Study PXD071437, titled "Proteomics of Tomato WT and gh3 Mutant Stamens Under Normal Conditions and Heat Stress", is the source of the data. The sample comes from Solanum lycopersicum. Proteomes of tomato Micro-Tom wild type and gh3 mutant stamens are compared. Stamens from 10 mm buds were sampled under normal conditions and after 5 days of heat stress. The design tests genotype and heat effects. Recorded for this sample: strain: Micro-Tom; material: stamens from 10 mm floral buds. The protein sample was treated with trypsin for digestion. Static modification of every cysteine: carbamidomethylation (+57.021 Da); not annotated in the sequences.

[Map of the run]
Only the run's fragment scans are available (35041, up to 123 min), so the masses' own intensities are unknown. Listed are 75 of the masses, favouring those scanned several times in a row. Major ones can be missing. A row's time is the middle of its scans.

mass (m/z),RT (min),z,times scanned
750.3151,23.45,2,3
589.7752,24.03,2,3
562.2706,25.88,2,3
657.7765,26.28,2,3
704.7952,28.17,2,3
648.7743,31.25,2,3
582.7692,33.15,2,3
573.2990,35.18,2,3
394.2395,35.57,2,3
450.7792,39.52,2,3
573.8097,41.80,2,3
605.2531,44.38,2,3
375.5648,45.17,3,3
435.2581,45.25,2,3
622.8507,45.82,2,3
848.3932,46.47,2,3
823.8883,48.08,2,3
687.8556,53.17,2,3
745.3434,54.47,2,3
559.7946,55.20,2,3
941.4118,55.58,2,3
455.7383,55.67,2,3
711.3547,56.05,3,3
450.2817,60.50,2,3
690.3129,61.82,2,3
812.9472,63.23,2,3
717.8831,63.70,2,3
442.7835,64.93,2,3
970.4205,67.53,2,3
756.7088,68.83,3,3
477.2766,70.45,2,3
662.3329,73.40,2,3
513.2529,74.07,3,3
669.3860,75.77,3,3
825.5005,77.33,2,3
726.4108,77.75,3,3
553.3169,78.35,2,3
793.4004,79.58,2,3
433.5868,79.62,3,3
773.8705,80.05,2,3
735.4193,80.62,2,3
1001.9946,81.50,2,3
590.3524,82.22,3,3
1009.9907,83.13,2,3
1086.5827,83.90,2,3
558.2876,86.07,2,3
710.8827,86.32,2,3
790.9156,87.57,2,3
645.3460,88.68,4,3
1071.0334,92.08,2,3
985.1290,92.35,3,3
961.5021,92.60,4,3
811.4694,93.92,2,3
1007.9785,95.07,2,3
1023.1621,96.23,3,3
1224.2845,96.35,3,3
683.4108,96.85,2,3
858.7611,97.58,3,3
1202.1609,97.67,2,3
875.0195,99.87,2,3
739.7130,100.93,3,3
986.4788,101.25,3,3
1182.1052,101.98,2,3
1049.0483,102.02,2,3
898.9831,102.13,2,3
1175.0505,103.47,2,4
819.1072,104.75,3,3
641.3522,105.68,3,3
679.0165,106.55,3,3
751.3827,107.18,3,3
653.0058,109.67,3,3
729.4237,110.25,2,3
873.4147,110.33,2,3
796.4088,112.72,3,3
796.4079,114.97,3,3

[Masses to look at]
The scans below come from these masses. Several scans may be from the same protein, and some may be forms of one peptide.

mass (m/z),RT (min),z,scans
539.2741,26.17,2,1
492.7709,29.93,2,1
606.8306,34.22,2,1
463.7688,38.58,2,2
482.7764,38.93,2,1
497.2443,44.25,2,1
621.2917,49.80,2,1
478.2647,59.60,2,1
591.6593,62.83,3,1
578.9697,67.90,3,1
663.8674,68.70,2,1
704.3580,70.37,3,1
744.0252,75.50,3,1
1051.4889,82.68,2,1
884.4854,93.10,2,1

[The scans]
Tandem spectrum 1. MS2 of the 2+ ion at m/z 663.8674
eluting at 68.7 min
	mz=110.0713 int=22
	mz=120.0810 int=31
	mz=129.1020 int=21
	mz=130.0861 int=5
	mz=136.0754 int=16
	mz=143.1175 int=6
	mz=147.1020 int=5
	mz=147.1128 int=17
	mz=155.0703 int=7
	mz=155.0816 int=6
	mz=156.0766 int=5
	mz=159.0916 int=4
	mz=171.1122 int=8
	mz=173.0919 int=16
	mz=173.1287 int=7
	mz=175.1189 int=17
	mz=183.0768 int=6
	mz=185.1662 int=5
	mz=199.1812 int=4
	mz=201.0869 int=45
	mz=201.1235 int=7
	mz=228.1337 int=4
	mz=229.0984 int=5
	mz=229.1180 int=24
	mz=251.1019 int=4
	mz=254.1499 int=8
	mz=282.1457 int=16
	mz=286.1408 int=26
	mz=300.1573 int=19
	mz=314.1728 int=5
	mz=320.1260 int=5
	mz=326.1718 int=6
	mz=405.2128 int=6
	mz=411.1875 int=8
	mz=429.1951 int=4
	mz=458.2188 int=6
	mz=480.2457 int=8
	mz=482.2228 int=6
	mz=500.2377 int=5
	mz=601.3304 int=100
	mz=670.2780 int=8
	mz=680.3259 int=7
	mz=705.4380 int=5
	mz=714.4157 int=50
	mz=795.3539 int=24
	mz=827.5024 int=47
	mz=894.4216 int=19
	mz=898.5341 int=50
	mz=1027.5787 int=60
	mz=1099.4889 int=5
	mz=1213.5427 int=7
Top hit: EAVEALLPVTER (confidence 99%)
Source protein: Serine/threonine-protein kinase BSK1-like TPR repeats domain-containing protein (A0A3Q7EM39)
Peak assignments: AV-CO internal = 143.1175, AV internal = 171.1122, a(2) = 173.0919, VT-CO internal = 173.1287, y(1) = 175.1189, b(2)-H2O = 183.0768, b(2) = 201.0869, VT internal = 201.1235, VE internal = 229.1180, b(3)-H2O = 282.1457, b(3) = 300.1573, EAL internal = 314.1728, y(3) = 405.2128, b(4)-H2O = 411.1875, b(4) = 429.1951, b(5)-H2O = 482.2228, b(5) = 500.2377, y(5) = 601.3304, y(6) = 714.4157, y(7) = 827.5024, y(8) = 898.5341, y(9) = 1027.5787

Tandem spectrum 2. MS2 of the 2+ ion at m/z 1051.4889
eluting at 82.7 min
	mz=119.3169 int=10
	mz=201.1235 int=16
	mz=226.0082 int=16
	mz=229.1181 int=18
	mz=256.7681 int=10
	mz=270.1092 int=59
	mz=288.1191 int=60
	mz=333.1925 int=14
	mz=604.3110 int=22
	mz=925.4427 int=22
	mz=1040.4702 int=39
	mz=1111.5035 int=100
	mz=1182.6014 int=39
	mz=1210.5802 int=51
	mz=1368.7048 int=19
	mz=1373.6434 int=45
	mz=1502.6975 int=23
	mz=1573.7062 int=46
Top hit: ATDLQAEYVADSSFAEAWK (confidence 99%)
Source protein: ATP synthase subunit delta', mitochondrial (LOC101268282, A0A3Q7GLC8)
Peak assignments: DL-CO internal = 201.1235, DL internal = 229.1181, b(3)-H2O = 270.1092, b(3) = 288.1191, y(2) = 333.1925, y(5) = 604.3110, y(8) = 925.4427, y(9) = 1040.4702, y(10) = 1111.5035, y(11) = 1210.5802, y(12) = 1373.6434, y(13) = 1502.6975, y(14) = 1573.7062

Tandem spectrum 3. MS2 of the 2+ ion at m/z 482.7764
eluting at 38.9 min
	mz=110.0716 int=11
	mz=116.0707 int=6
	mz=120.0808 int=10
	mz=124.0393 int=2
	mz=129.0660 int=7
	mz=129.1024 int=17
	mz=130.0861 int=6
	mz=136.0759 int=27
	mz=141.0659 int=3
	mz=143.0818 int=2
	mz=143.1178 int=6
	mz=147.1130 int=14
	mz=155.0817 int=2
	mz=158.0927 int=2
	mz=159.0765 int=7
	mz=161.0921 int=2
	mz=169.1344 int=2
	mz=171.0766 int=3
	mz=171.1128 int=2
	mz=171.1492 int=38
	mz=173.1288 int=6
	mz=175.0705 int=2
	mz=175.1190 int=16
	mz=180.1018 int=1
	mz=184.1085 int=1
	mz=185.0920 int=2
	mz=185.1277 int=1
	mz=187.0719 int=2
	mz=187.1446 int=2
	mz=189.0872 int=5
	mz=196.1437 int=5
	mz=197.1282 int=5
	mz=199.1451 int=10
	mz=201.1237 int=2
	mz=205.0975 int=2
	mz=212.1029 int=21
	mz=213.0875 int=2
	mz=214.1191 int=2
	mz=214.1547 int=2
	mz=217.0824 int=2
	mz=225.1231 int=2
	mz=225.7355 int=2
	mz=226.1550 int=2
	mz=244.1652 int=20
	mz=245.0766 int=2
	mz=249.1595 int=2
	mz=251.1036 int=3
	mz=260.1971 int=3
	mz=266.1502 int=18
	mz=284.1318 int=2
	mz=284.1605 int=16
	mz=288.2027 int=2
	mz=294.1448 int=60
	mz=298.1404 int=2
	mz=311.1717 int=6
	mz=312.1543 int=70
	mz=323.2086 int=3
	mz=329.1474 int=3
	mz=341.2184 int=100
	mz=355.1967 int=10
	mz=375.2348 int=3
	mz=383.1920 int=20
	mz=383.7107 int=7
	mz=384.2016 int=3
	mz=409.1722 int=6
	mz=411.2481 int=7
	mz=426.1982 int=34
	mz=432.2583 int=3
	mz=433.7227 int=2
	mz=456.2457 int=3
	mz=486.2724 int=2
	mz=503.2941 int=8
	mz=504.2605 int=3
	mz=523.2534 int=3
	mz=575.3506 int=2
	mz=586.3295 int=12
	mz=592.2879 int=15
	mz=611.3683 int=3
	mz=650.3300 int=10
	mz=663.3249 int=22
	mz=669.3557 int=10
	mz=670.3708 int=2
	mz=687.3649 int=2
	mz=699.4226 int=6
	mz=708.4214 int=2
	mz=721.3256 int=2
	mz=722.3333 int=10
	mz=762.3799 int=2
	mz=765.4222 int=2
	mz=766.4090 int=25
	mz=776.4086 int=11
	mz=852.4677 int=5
Top hit: VVPNVDPPK (confidence 99%)
Source protein: ATP synthase subunit delta', mitochondrial (LOC101268282, A0A3Q7GLC8)
Peak assignments: y(1)-H2O = 129.1024, y(1)-NH3 = 130.0861, y(1) = 147.1130, a(2) = 171.1492, b(2) = 199.1451, y(2)-H2O = 226.1550, y(2) = 244.1652, VPN internal = 311.1717, VDP internal = 312.1543, y(3)-H2O = 323.2086, NVD internal = 329.1474, y(3) = 341.2184, y(7)^2 = 383.7107, PNVD internal = 426.1982, y(4) = 456.2457, PNVDP internal = 523.2534, y(6) = 669.3557, y(7) = 766.4090

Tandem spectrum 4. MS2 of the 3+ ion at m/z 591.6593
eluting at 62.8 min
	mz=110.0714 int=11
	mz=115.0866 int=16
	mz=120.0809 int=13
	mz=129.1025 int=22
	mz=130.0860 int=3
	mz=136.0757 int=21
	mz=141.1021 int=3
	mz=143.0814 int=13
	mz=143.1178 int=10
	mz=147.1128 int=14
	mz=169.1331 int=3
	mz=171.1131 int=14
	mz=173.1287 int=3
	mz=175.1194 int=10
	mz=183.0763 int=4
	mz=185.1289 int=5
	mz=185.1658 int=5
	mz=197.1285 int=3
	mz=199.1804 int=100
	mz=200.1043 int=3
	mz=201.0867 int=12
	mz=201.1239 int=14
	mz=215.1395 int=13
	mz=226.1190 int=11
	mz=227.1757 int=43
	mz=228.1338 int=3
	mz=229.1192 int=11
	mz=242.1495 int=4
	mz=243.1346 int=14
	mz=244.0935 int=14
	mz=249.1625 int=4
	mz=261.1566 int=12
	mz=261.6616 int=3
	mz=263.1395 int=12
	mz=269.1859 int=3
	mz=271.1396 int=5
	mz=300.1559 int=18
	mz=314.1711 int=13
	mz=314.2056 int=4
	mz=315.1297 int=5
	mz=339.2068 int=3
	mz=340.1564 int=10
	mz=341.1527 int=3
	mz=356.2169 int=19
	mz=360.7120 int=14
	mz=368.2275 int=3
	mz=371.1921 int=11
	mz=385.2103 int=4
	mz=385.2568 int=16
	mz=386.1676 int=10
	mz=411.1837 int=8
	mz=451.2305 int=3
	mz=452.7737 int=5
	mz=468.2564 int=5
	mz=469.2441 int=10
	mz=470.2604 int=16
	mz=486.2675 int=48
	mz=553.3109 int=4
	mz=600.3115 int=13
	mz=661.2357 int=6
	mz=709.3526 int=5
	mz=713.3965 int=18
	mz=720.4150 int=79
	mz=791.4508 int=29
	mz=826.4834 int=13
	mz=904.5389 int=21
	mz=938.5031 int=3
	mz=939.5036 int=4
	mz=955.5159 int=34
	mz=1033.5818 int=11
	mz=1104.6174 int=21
Top hit: AAQDIAVAELAPTHPIR (confidence 99%)
Source protein: 14-3-3 protein 1 (TFT1, P93206)
Peak assignments: imm. H = 110.0714, a(2) = 115.0866, b(2) = 143.0814, y(1) = 175.1194, AVA internal = 242.1495, y(4)^2 = 261.6616, b(3) = 271.1396, DIA internal = 300.1559, AEL internal = 314.1711, AQD internal = 315.1297, y(6)^2 = 360.7120, y(3)-NH3 = 368.2275, AVAE internal = 371.1921, AELA internal = 385.2103, y(3) = 385.2568, b(4) = 386.1676, y(8)^2 = 452.7737, y(6) = 720.4150, y(7) = 791.4508, y(8) = 904.5389, y(9) = 1033.5818, y(10) = 1104.6174
Probable co-eluting peptide: LIEILNPQNK, charge 2, m/z 591.35; its peaks: y(1) = 147.1128, b(2) = 227.1757, y(2) = 261.1566, b(3) = 356.2169, y(4) = 486.2675, y(5) = 600.3115, y(6) = 713.3965, y(7) = 826.4834

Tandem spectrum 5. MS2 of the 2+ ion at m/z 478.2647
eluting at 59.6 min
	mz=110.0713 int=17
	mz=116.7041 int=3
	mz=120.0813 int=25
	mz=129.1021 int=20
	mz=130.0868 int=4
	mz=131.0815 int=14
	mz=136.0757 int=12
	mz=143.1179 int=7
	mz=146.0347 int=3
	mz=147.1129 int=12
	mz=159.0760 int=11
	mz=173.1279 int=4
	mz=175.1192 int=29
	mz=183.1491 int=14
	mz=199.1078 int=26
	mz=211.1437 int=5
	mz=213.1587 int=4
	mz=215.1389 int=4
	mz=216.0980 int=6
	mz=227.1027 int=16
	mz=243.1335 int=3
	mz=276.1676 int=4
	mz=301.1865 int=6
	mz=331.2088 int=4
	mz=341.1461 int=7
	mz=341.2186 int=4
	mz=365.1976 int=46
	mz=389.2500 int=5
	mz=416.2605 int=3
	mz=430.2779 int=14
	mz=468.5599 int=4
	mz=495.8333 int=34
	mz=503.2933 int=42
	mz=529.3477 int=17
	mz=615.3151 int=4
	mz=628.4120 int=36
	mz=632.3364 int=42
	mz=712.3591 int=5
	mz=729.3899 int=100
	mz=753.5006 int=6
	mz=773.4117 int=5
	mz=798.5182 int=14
Top hit: [Acetyl]-ALPENLTR (confidence 99%)
Source protein: 14-3-3 protein 1 (TFT1, P93206)
Peak assignments: y(1) = 175.1192, LP-CO internal = 183.1491, PE-CO internal = 199.1078, LP internal = 211.1437, LT internal = 215.1389, PE internal = 227.1027, y(2) = 276.1676, PEN internal = 341.1461, y(6)^2 = 365.1976, y(3) = 389.2500, y(4) = 503.2933, y(5)-NH3 = 615.3151, y(5) = 632.3364, y(6)-NH3 = 712.3591, y(6) = 729.3899

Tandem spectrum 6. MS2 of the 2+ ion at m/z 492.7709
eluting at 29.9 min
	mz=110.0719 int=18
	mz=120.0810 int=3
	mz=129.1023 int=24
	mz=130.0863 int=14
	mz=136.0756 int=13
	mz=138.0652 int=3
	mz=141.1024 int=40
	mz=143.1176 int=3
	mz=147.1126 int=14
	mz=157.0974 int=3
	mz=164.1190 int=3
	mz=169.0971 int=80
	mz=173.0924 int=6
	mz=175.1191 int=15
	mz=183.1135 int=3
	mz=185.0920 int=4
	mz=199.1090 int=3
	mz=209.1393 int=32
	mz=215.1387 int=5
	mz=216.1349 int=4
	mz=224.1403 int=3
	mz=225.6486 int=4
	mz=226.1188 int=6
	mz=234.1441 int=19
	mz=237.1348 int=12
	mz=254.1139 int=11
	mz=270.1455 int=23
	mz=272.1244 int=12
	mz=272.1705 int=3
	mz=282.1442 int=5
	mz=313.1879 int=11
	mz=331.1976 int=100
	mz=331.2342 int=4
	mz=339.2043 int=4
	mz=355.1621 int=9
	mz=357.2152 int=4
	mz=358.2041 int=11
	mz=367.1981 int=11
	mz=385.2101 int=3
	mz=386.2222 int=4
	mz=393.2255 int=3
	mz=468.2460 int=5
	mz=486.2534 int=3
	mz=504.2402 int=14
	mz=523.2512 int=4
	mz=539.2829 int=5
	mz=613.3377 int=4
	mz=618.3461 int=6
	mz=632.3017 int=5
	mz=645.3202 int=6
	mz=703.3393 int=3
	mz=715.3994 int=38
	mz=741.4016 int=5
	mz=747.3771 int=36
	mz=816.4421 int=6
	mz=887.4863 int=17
Top hit: PATPSSIPSK (confidence 99%)
Source protein: ATP synthase subunit delta', mitochondrial (LOC101268282, A0A3Q7GLC8)
Peak assignments: y(1)-H2O = 129.1023, y(1)-NH3 = 130.0863, a(2) = 141.1024, y(1) = 147.1126, PS-CO internal = 157.0974, b(2) = 169.0971, AT internal = 173.0924, PS internal = 185.0920, TP internal = 199.1090, y(2)-H2O = 216.1349, y(2) = 234.1441, PSS-H2O internal = 254.1139, b(3) = 270.1455, PSS internal = 272.1244, y(3)-H2O = 313.1879, y(3) = 331.1976, a(4) = 339.2043, y(7)^2 = 358.2041, b(4) = 367.1981, PSSI internal = 385.2101, b(6)-H2O = 523.2512, y(6) = 618.3461, y(7) = 715.3994, y(8) = 816.4421, y(9) = 887.4863

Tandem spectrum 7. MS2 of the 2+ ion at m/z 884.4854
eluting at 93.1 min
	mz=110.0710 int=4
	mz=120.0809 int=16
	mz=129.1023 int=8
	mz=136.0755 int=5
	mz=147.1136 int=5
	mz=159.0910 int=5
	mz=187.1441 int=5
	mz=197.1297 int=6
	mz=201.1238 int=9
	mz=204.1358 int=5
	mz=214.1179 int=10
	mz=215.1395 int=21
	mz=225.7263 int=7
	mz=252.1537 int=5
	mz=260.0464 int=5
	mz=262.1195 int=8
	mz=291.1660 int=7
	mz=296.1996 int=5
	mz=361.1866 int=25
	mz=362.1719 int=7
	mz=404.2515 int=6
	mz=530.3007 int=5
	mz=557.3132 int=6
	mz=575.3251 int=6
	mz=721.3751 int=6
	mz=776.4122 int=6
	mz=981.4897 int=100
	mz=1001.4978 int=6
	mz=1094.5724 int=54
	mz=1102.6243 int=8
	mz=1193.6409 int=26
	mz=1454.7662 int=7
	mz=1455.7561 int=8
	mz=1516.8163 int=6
Top hit: LTVNFVLPYTSELSGK (confidence 90%)
Source protein: ATP synthase subunit delta', mitochondrial (LOC101268282, A0A3Q7GLC8)
Peak assignments: imm. F = 120.0809, y(1)-H2O = 129.1023, imm. Y = 136.0755, y(1) = 147.1136, a(2) = 187.1441, b(2)-H2O = 197.1297, TV internal = 201.1238, y(2) = 204.1358, VN internal = 214.1179, b(2) = 215.1395, NF internal = 262.1195, y(3) = 291.1660, b(3)-H2O = 296.1996, VNF internal = 361.1866, PYT internal = 362.1719, y(4) = 404.2515, b(5)-H2O = 557.3132, b(5) = 575.3251, y(7) = 721.3751, y(9) = 981.4897, y(10) = 1094.5724, y(11) = 1193.6409, y(13) = 1454.7662

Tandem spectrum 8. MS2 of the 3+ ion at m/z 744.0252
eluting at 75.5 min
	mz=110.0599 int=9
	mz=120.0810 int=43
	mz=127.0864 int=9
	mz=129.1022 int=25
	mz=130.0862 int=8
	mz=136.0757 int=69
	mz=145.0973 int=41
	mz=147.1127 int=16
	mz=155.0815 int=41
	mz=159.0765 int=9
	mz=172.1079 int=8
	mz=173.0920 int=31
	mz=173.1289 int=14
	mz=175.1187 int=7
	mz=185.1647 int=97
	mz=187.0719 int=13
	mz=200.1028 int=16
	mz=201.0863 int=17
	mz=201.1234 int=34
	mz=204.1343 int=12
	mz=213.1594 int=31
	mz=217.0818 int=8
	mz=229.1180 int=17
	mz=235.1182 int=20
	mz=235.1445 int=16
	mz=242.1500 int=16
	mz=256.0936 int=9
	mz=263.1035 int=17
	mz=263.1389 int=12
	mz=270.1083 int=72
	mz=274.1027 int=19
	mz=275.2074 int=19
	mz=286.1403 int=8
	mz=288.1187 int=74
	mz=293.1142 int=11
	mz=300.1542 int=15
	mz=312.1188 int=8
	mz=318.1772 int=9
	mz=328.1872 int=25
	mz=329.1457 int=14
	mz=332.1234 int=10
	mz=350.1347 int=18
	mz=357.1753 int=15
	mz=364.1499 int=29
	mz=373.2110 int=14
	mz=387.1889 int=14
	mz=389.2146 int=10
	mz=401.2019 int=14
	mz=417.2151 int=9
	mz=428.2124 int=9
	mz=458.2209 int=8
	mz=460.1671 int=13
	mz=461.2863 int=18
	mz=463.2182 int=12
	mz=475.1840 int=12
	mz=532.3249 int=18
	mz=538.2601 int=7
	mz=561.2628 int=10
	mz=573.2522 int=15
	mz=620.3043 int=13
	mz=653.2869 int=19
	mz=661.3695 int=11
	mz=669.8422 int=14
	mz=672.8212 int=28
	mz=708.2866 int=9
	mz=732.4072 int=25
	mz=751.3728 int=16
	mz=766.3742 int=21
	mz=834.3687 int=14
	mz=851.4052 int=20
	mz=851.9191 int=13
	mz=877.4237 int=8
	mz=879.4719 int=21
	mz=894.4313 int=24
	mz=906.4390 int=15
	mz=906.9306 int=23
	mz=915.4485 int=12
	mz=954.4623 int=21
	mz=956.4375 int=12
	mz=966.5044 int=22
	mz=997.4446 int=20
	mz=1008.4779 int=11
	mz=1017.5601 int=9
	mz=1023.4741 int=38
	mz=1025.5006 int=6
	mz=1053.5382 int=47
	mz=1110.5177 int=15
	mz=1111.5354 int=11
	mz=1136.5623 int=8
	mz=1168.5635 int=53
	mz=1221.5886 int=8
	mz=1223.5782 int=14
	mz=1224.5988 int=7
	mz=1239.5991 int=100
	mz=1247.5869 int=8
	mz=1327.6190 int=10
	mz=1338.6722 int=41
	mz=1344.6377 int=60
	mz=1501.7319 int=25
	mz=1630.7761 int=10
Against scan 2, the neutral mass is about 128.09 Da heavier. The peaks in common include that scan's b(3). Shifted by that mass: that scan's y(2) to 461.2863 (y(3) here), y(5) to 732.4072 (y(6) here), y(8) to 1053.5382 (y(9) here), y(9) to 1168.5635 (y(10) here), y(10) to 1239.5991 (y(11) here).
Top hit: ATDLQAEYVADSSFAEAWKK (confidence 99%)
Source protein: ATP synthase subunit delta', mitochondrial (LOC101268282, A0A3Q7GLC8)
Peak assignments: imm. F = 120.0810, y(1)-H2O = 129.1022, y(1)-NH3 = 130.0862, imm. Y = 136.0757, a(2) = 145.0973, y(1) = 147.1127, b(2)-H2O = 155.0815, AD-CO internal = 159.0765, QA-CO internal = 172.1079, b(2) = 173.0920, AD internal = 187.0719, QA internal = 200.1028, AE internal = 201.0863, DL-CO internal = 201.1234, TD internal = 217.0818, DL internal = 229.1180, YV-CO internal = 235.1445, LQ internal = 242.1500, ADS-H2O internal = 256.0936, YV internal = 263.1389, b(3)-H2O = 270.1083, ADS internal = 274.1027, y(2) = 275.2074, VAD internal = 286.1403, b(3) = 288.1187, EY internal = 293.1142, QAE internal = 329.1457, DLQ internal = 357.1753, AEY internal = 364.1499, a(4) = 373.2110, b(4) = 401.2019, DLQA internal = 428.2124, TDLQ internal = 458.2209, y(3) = 461.2863, AEYV internal = 463.2182, y(4) = 532.3249, y(11)^2 = 620.3043, y(5) = 661.3695, y(12)^2 = 669.8422, y(6) = 732.4072, y(13)^2 = 751.3728, y(15)^2 = 851.4052, y(7) = 879.4719, y(16)-H2O^2 = 906.4390, y(16)-NH3^2 = 906.9306, y(8) = 966.5044, y(9) = 1053.5382, y(10) = 1168.5635, y(11)-H2O = 1221.5886, y(11) = 1239.5991, y(12) = 1338.6722, y(13) = 1501.7319, y(14) = 1630.7761

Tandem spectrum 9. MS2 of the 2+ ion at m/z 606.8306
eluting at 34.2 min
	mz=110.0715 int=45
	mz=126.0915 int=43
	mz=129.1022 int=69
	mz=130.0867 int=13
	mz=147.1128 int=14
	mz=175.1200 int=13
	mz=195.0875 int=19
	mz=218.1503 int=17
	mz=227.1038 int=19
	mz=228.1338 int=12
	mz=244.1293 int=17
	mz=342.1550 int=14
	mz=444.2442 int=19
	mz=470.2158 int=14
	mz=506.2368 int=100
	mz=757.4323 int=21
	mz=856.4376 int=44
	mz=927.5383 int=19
Top hit: KDLPEVSPEAK (confidence 90%)
Source protein: Serine/threonine-protein kinase BSK1-like TPR repeats domain-containing protein (A0A3Q7EM39)
Peak assignments: y(1)-H2O = 129.1022, y(1)-NH3 = 130.0867, y(1) = 147.1128, y(2) = 218.1503, b(2)-NH3 = 227.1038, b(2) = 244.1293, y(4) = 444.2442, y(8) = 856.4376

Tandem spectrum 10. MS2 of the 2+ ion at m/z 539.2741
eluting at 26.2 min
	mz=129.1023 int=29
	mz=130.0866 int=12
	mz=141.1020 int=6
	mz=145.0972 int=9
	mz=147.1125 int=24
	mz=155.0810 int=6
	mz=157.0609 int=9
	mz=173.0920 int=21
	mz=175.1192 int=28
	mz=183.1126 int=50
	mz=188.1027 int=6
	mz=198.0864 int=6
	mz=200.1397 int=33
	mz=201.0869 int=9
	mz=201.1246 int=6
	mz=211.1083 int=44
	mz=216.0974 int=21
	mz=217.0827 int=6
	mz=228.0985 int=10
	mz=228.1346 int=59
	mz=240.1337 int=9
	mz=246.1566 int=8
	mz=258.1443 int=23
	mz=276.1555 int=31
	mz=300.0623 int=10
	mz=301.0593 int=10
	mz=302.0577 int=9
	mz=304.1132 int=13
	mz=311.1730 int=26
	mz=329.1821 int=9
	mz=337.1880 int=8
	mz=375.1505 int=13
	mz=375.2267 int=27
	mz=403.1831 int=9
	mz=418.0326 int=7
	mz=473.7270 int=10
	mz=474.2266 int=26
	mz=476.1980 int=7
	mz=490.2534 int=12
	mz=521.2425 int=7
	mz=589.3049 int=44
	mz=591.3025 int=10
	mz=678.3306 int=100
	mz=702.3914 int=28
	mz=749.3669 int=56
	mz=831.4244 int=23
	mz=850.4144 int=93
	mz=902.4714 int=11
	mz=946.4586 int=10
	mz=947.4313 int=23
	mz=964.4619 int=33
Top hit: LNTASTDVEK (confidence 99%)
Source protein: ATP synthase subunit delta', mitochondrial (LOC101268282, A0A3Q7GLC8)
Peak assignments: y(1)-H2O = 129.1023, y(1)-NH3 = 130.0866, TA-CO internal = 145.0972, y(1) = 147.1125, TA-H2O internal = 155.0810, TA internal = 173.0920, NT-CO internal = 188.1027, NT-H2O internal = 198.0864, a(2) = 200.1397, b(2)-NH3 = 211.1083, NT internal = 216.0974, TD internal = 217.0827, b(2) = 228.1346, y(2)-H2O = 258.1443, y(2) = 276.1555, STD internal = 304.1132, b(3)-H2O = 311.1730, b(3) = 329.1821, ASTD internal = 375.1505, y(3) = 375.2267, STDV internal = 403.1831, y(9)-H2O^2 = 473.7270, y(4) = 490.2534, y(5) = 591.3025, y(6) = 678.3306, y(7) = 749.3669, y(8) = 850.4144, y(9)-NH3 = 947.4313, y(9) = 964.4619

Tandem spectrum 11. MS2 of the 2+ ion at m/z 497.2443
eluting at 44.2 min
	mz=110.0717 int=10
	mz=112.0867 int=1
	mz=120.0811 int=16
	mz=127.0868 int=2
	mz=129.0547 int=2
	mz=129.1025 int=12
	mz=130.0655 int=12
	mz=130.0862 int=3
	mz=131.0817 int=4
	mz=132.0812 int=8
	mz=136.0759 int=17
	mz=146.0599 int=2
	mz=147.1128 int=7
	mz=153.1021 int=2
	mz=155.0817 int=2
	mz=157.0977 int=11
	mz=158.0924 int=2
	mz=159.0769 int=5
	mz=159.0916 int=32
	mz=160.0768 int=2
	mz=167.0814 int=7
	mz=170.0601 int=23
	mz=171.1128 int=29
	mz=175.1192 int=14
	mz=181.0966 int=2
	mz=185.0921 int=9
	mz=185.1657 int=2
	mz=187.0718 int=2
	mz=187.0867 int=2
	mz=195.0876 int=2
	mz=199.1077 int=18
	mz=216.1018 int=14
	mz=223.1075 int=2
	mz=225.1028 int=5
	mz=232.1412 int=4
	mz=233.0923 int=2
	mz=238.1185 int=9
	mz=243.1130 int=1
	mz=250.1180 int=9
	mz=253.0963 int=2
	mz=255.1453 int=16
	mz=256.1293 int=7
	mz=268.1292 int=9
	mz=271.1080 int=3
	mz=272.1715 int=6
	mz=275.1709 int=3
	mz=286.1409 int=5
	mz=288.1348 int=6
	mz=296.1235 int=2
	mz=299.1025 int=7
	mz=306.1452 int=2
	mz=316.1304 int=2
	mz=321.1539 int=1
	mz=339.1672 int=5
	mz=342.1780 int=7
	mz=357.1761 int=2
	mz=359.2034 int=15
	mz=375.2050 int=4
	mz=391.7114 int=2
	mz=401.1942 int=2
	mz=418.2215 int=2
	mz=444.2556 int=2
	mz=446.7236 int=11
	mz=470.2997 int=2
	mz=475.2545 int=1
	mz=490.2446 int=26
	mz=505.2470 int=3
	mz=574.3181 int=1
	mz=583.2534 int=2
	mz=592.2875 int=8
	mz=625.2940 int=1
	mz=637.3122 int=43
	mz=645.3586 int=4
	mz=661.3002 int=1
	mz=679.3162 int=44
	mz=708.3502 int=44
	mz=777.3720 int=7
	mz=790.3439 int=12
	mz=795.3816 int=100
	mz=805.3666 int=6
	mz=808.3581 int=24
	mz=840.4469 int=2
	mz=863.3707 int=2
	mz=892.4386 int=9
Top hit: TPSAFMSPR (confidence 99%)
Source protein: ATP synthase subunit delta', mitochondrial (LOC101268282, A0A3Q7GLC8)
Peak assignments: imm. R-NH3 = 112.0867, imm. F = 120.0811, SA-CO internal = 131.0817, PS-CO internal = 157.0977, y(1)-NH3 = 158.0924, SA internal = 159.0769, PS-H2O internal = 167.0814, a(2) = 171.1128, y(1) = 175.1192, b(2)-H2O = 181.0966, PS internal = 185.0921, b(2) = 199.1077, PSA-H2O internal = 238.1185, y(2)-NH3 = 255.1453, PSA internal = 256.1293, b(3)-H2O = 268.1292, y(2) = 272.1715, b(3) = 286.1409, SAF-H2O internal = 288.1348, SAF internal = 306.1452, MSP internal = 316.1304, b(4)-H2O = 339.1672, y(3)-NH3 = 342.1780, b(4) = 357.1761, y(3) = 359.2034, y(8)^2 = 446.7236, y(4) = 490.2446, y(5) = 637.3122, y(6) = 708.3502, y(7)-H2O = 777.3720, y(7) = 795.3816, y(8) = 892.4386

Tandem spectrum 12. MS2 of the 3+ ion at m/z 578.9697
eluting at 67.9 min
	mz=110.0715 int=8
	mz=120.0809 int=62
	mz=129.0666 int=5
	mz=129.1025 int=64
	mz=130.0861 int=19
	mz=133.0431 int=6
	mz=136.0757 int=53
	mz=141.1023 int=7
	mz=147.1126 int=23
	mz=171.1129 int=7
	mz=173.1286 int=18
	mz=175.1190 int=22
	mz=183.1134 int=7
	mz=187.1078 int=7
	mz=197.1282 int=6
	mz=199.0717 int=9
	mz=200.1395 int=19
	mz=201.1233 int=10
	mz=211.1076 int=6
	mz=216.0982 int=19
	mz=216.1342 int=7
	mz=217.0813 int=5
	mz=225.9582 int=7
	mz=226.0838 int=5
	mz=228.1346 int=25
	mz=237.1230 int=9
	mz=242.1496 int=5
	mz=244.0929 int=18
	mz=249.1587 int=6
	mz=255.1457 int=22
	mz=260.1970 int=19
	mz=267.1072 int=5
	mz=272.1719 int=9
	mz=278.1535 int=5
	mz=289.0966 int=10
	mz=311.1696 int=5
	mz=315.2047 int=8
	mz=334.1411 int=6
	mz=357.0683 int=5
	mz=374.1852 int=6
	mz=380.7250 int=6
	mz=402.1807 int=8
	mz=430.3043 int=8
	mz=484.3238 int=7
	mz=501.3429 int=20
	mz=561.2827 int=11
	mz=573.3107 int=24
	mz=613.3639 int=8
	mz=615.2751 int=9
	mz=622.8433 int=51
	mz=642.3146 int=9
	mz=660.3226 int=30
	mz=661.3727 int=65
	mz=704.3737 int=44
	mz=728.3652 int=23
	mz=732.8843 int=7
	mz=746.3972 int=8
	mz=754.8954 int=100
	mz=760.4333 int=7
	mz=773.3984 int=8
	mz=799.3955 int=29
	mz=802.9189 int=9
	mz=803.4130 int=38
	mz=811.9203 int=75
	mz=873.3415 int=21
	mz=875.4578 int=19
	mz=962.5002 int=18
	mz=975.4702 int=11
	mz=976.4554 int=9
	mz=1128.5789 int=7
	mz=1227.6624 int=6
Top hit: SKVESELSDVCAGILK (confidence 99%)
Source protein: 14-3-3 protein 1 (TFT1, P93206)
Peak assignments: y(1)-H2O = 129.1025, y(1)-NH3 = 130.0861, imm. C(cam) = 133.0431, y(1) = 147.1126, b(2) = 216.1342, AGI internal = 242.1496, y(2) = 260.1970, CAG internal = 289.0966, b(3) = 315.2047, y(7)^2 = 380.7250, CAGI internal = 402.1807, y(4) = 430.3043, y(5) = 501.3429, b(6)-H2O = 642.3146, b(6) = 660.3226, y(6) = 661.3727, y(7) = 760.4333, b(7) = 773.3984, y(8) = 875.4578, y(9) = 962.5002, b(9) = 975.4702

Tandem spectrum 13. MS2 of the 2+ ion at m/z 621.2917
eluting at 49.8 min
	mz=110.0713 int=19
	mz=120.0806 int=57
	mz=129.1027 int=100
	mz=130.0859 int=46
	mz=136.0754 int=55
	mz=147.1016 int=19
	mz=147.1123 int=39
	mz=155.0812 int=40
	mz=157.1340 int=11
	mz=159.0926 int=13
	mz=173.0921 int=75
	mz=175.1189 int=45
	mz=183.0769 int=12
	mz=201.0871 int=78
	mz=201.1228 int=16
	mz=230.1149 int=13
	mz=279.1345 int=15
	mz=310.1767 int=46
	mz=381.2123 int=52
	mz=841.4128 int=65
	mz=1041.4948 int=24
Top hit: EAAEDTMLAYK (confidence 99%)
Source protein: 14-3-3 protein 1 (TFT1, P93206)
Peak assignments: y(1)-H2O = 129.1027, y(1)-NH3 = 130.0859, imm. Y = 136.0754, y(1) = 147.1123, a(2) = 173.0921, b(2)-H2O = 183.0769, b(2) = 201.0871, y(2) = 310.1767, y(3) = 381.2123, y(7) = 841.4128, y(9) = 1041.4948

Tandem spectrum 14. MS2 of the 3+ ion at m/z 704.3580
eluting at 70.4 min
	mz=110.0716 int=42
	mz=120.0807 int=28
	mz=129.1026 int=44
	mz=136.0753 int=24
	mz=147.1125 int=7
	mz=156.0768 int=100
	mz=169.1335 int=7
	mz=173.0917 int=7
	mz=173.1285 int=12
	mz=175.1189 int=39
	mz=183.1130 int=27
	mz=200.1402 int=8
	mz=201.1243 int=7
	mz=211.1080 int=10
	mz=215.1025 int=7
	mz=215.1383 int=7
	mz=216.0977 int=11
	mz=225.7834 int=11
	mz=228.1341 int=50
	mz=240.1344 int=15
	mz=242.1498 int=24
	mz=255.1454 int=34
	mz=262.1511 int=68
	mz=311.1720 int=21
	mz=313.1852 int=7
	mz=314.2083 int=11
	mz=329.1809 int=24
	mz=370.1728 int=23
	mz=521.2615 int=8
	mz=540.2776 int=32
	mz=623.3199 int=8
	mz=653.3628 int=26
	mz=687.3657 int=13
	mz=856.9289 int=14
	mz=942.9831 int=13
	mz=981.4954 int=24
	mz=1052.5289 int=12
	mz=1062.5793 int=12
Top hit: LNTASTDVEKAEAQIGIDVH (confidence 90%)
Source protein: ATP synthase subunit delta', mitochondrial (LOC101268282, A0A3Q7GLC8)
Peak assignments: imm. H = 110.0716, y(1) = 156.0768, TA internal = 173.0917, a(2) = 200.1402, b(2)-NH3 = 211.1080, DV internal = 215.1025, NT internal = 216.0977, b(2) = 228.1341, QI internal = 242.1498, y(2) = 255.1454, b(3)-H2O = 311.1720, AQI internal = 313.1852, b(3) = 329.1809, y(3) = 370.1728, b(10)-H2O^2 = 521.2615, y(5) = 540.2776, y(6) = 653.3628, y(9) = 981.4954, y(10) = 1052.5289

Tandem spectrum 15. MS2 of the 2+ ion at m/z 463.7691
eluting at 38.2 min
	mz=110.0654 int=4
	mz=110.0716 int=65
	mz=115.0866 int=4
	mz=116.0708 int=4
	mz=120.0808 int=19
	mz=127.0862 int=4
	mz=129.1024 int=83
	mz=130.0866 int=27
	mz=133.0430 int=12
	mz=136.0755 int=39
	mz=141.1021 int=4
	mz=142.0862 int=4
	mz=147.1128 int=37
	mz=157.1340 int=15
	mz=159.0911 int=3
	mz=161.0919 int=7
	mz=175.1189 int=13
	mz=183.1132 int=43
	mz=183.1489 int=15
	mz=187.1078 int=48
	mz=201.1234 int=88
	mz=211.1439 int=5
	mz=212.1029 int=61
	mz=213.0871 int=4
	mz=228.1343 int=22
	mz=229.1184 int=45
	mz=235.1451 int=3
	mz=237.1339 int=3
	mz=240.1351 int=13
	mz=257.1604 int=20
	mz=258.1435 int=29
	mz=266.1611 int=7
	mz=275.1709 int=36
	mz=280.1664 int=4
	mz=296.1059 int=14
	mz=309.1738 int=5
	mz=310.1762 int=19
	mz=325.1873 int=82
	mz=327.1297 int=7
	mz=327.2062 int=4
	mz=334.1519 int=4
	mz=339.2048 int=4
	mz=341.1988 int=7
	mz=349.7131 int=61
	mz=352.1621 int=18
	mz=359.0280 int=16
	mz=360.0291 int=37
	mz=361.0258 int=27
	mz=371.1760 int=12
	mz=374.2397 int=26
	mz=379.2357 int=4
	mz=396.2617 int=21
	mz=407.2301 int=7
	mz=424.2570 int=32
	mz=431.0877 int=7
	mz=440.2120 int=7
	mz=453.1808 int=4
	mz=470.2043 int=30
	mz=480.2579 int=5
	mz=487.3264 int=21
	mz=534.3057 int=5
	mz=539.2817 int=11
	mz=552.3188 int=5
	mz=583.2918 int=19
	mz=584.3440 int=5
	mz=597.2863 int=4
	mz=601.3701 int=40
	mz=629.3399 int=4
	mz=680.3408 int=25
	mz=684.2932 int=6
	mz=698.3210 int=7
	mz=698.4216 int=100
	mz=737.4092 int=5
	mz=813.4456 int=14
Top hit: IDPNLVQK (confidence 99%)
Source protein: ATP synthase subunit delta', mitochondrial (LOC101268282, A0A3Q7GLC8)
Peak assignments: y(1)-H2O = 129.1024, y(1)-NH3 = 130.0866, y(1) = 147.1128, a(2) = 201.1234, b(2) = 229.1184, y(2)-H2O = 257.1604, y(2)-NH3 = 258.1435, y(2) = 275.1709, PNL internal = 325.1873, DPN internal = 327.1297, y(6)-NH3^2 = 341.1988, y(6)^2 = 349.7131, y(3) = 374.2397, y(7)^2 = 407.2301, PNLV internal = 424.2570, b(4) = 440.2120, y(4) = 487.3264, y(5)-NH3 = 584.3440, y(5) = 601.3701, y(6) = 698.4216, y(7) = 813.4456

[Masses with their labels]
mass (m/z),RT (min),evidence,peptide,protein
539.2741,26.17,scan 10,LNTASTDVEK,"ATP synthase subunit delta', mitochondrial (A0A3Q7GLC8)"
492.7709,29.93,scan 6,PATPSSIPSK,"ATP synthase subunit delta', mitochondrial (A0A3Q7GLC8)"
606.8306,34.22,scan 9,KDLPEVSPEAK,Serine/threonine-protein kinase BSK1-like TPR repeats domain-containing protein (A0A3Q7EM39)
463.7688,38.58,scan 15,IDPNLVQK,"ATP synthase subunit delta', mitochondrial (A0A3Q7GLC8)"
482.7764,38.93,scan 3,VVPNVDPPK,"ATP synthase subunit delta', mitochondrial (A0A3Q7GLC8)"
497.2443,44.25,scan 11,TPSAFMSPR,"ATP synthase subunit delta', mitochondrial (A0A3Q7GLC8)"
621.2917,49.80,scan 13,EAAEDTMLAYK,TFT1
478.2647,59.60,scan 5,[Acetyl]-ALPENLTR,TFT1
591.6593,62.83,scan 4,AAQDIAVAELAPTHPIR,TFT1
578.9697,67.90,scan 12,SKVESELSDVCAGILK,TFT1
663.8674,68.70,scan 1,EAVEALLPVTER,Serine/threonine-protein kinase BSK1-like TPR repeats domain-containing protein (A0A3Q7EM39)
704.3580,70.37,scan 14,LNTASTDVEKAEAQIGIDVH,"ATP synthase subunit delta', mitochondrial (A0A3Q7GLC8)"
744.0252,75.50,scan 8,ATDLQAEYVADSSFAEAWKK,"ATP synthase subunit delta', mitochondrial (A0A3Q7GLC8)"
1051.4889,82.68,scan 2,ATDLQAEYVADSSFAEAWK,"ATP synthase subunit delta', mitochondrial (A0A3Q7GLC8)"
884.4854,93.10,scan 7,LTVNFVLPYTSELSGK,"ATP synthase subunit delta', mitochondrial (A0A3Q7GLC8)"

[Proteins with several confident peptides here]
- Scans 1 and 9: 2 peptides of Serine/threonine-protein kinase BSK1-like TPR repeats domain-containing protein (A0A3Q7EM39). These scans cover residues 301-312 and 356-366 of its 818 residues.
- Scans 2, 3, 6, 7, 8, 10, 11, 14 and 15: 9 peptides of ATP synthase subunit delta', mitochondrial (LOC101268282, A0A3Q7GLC8). These scans cover residues 22-85, 156-163 and 172-191 of its 200 residues.
- Scans 4, 5, 12 and 13: 4 peptides of 14-3-3 protein 1 (TFT1, P93206). These scans cover residues 2-9, 94-109 and 150-177 of its 249 residues.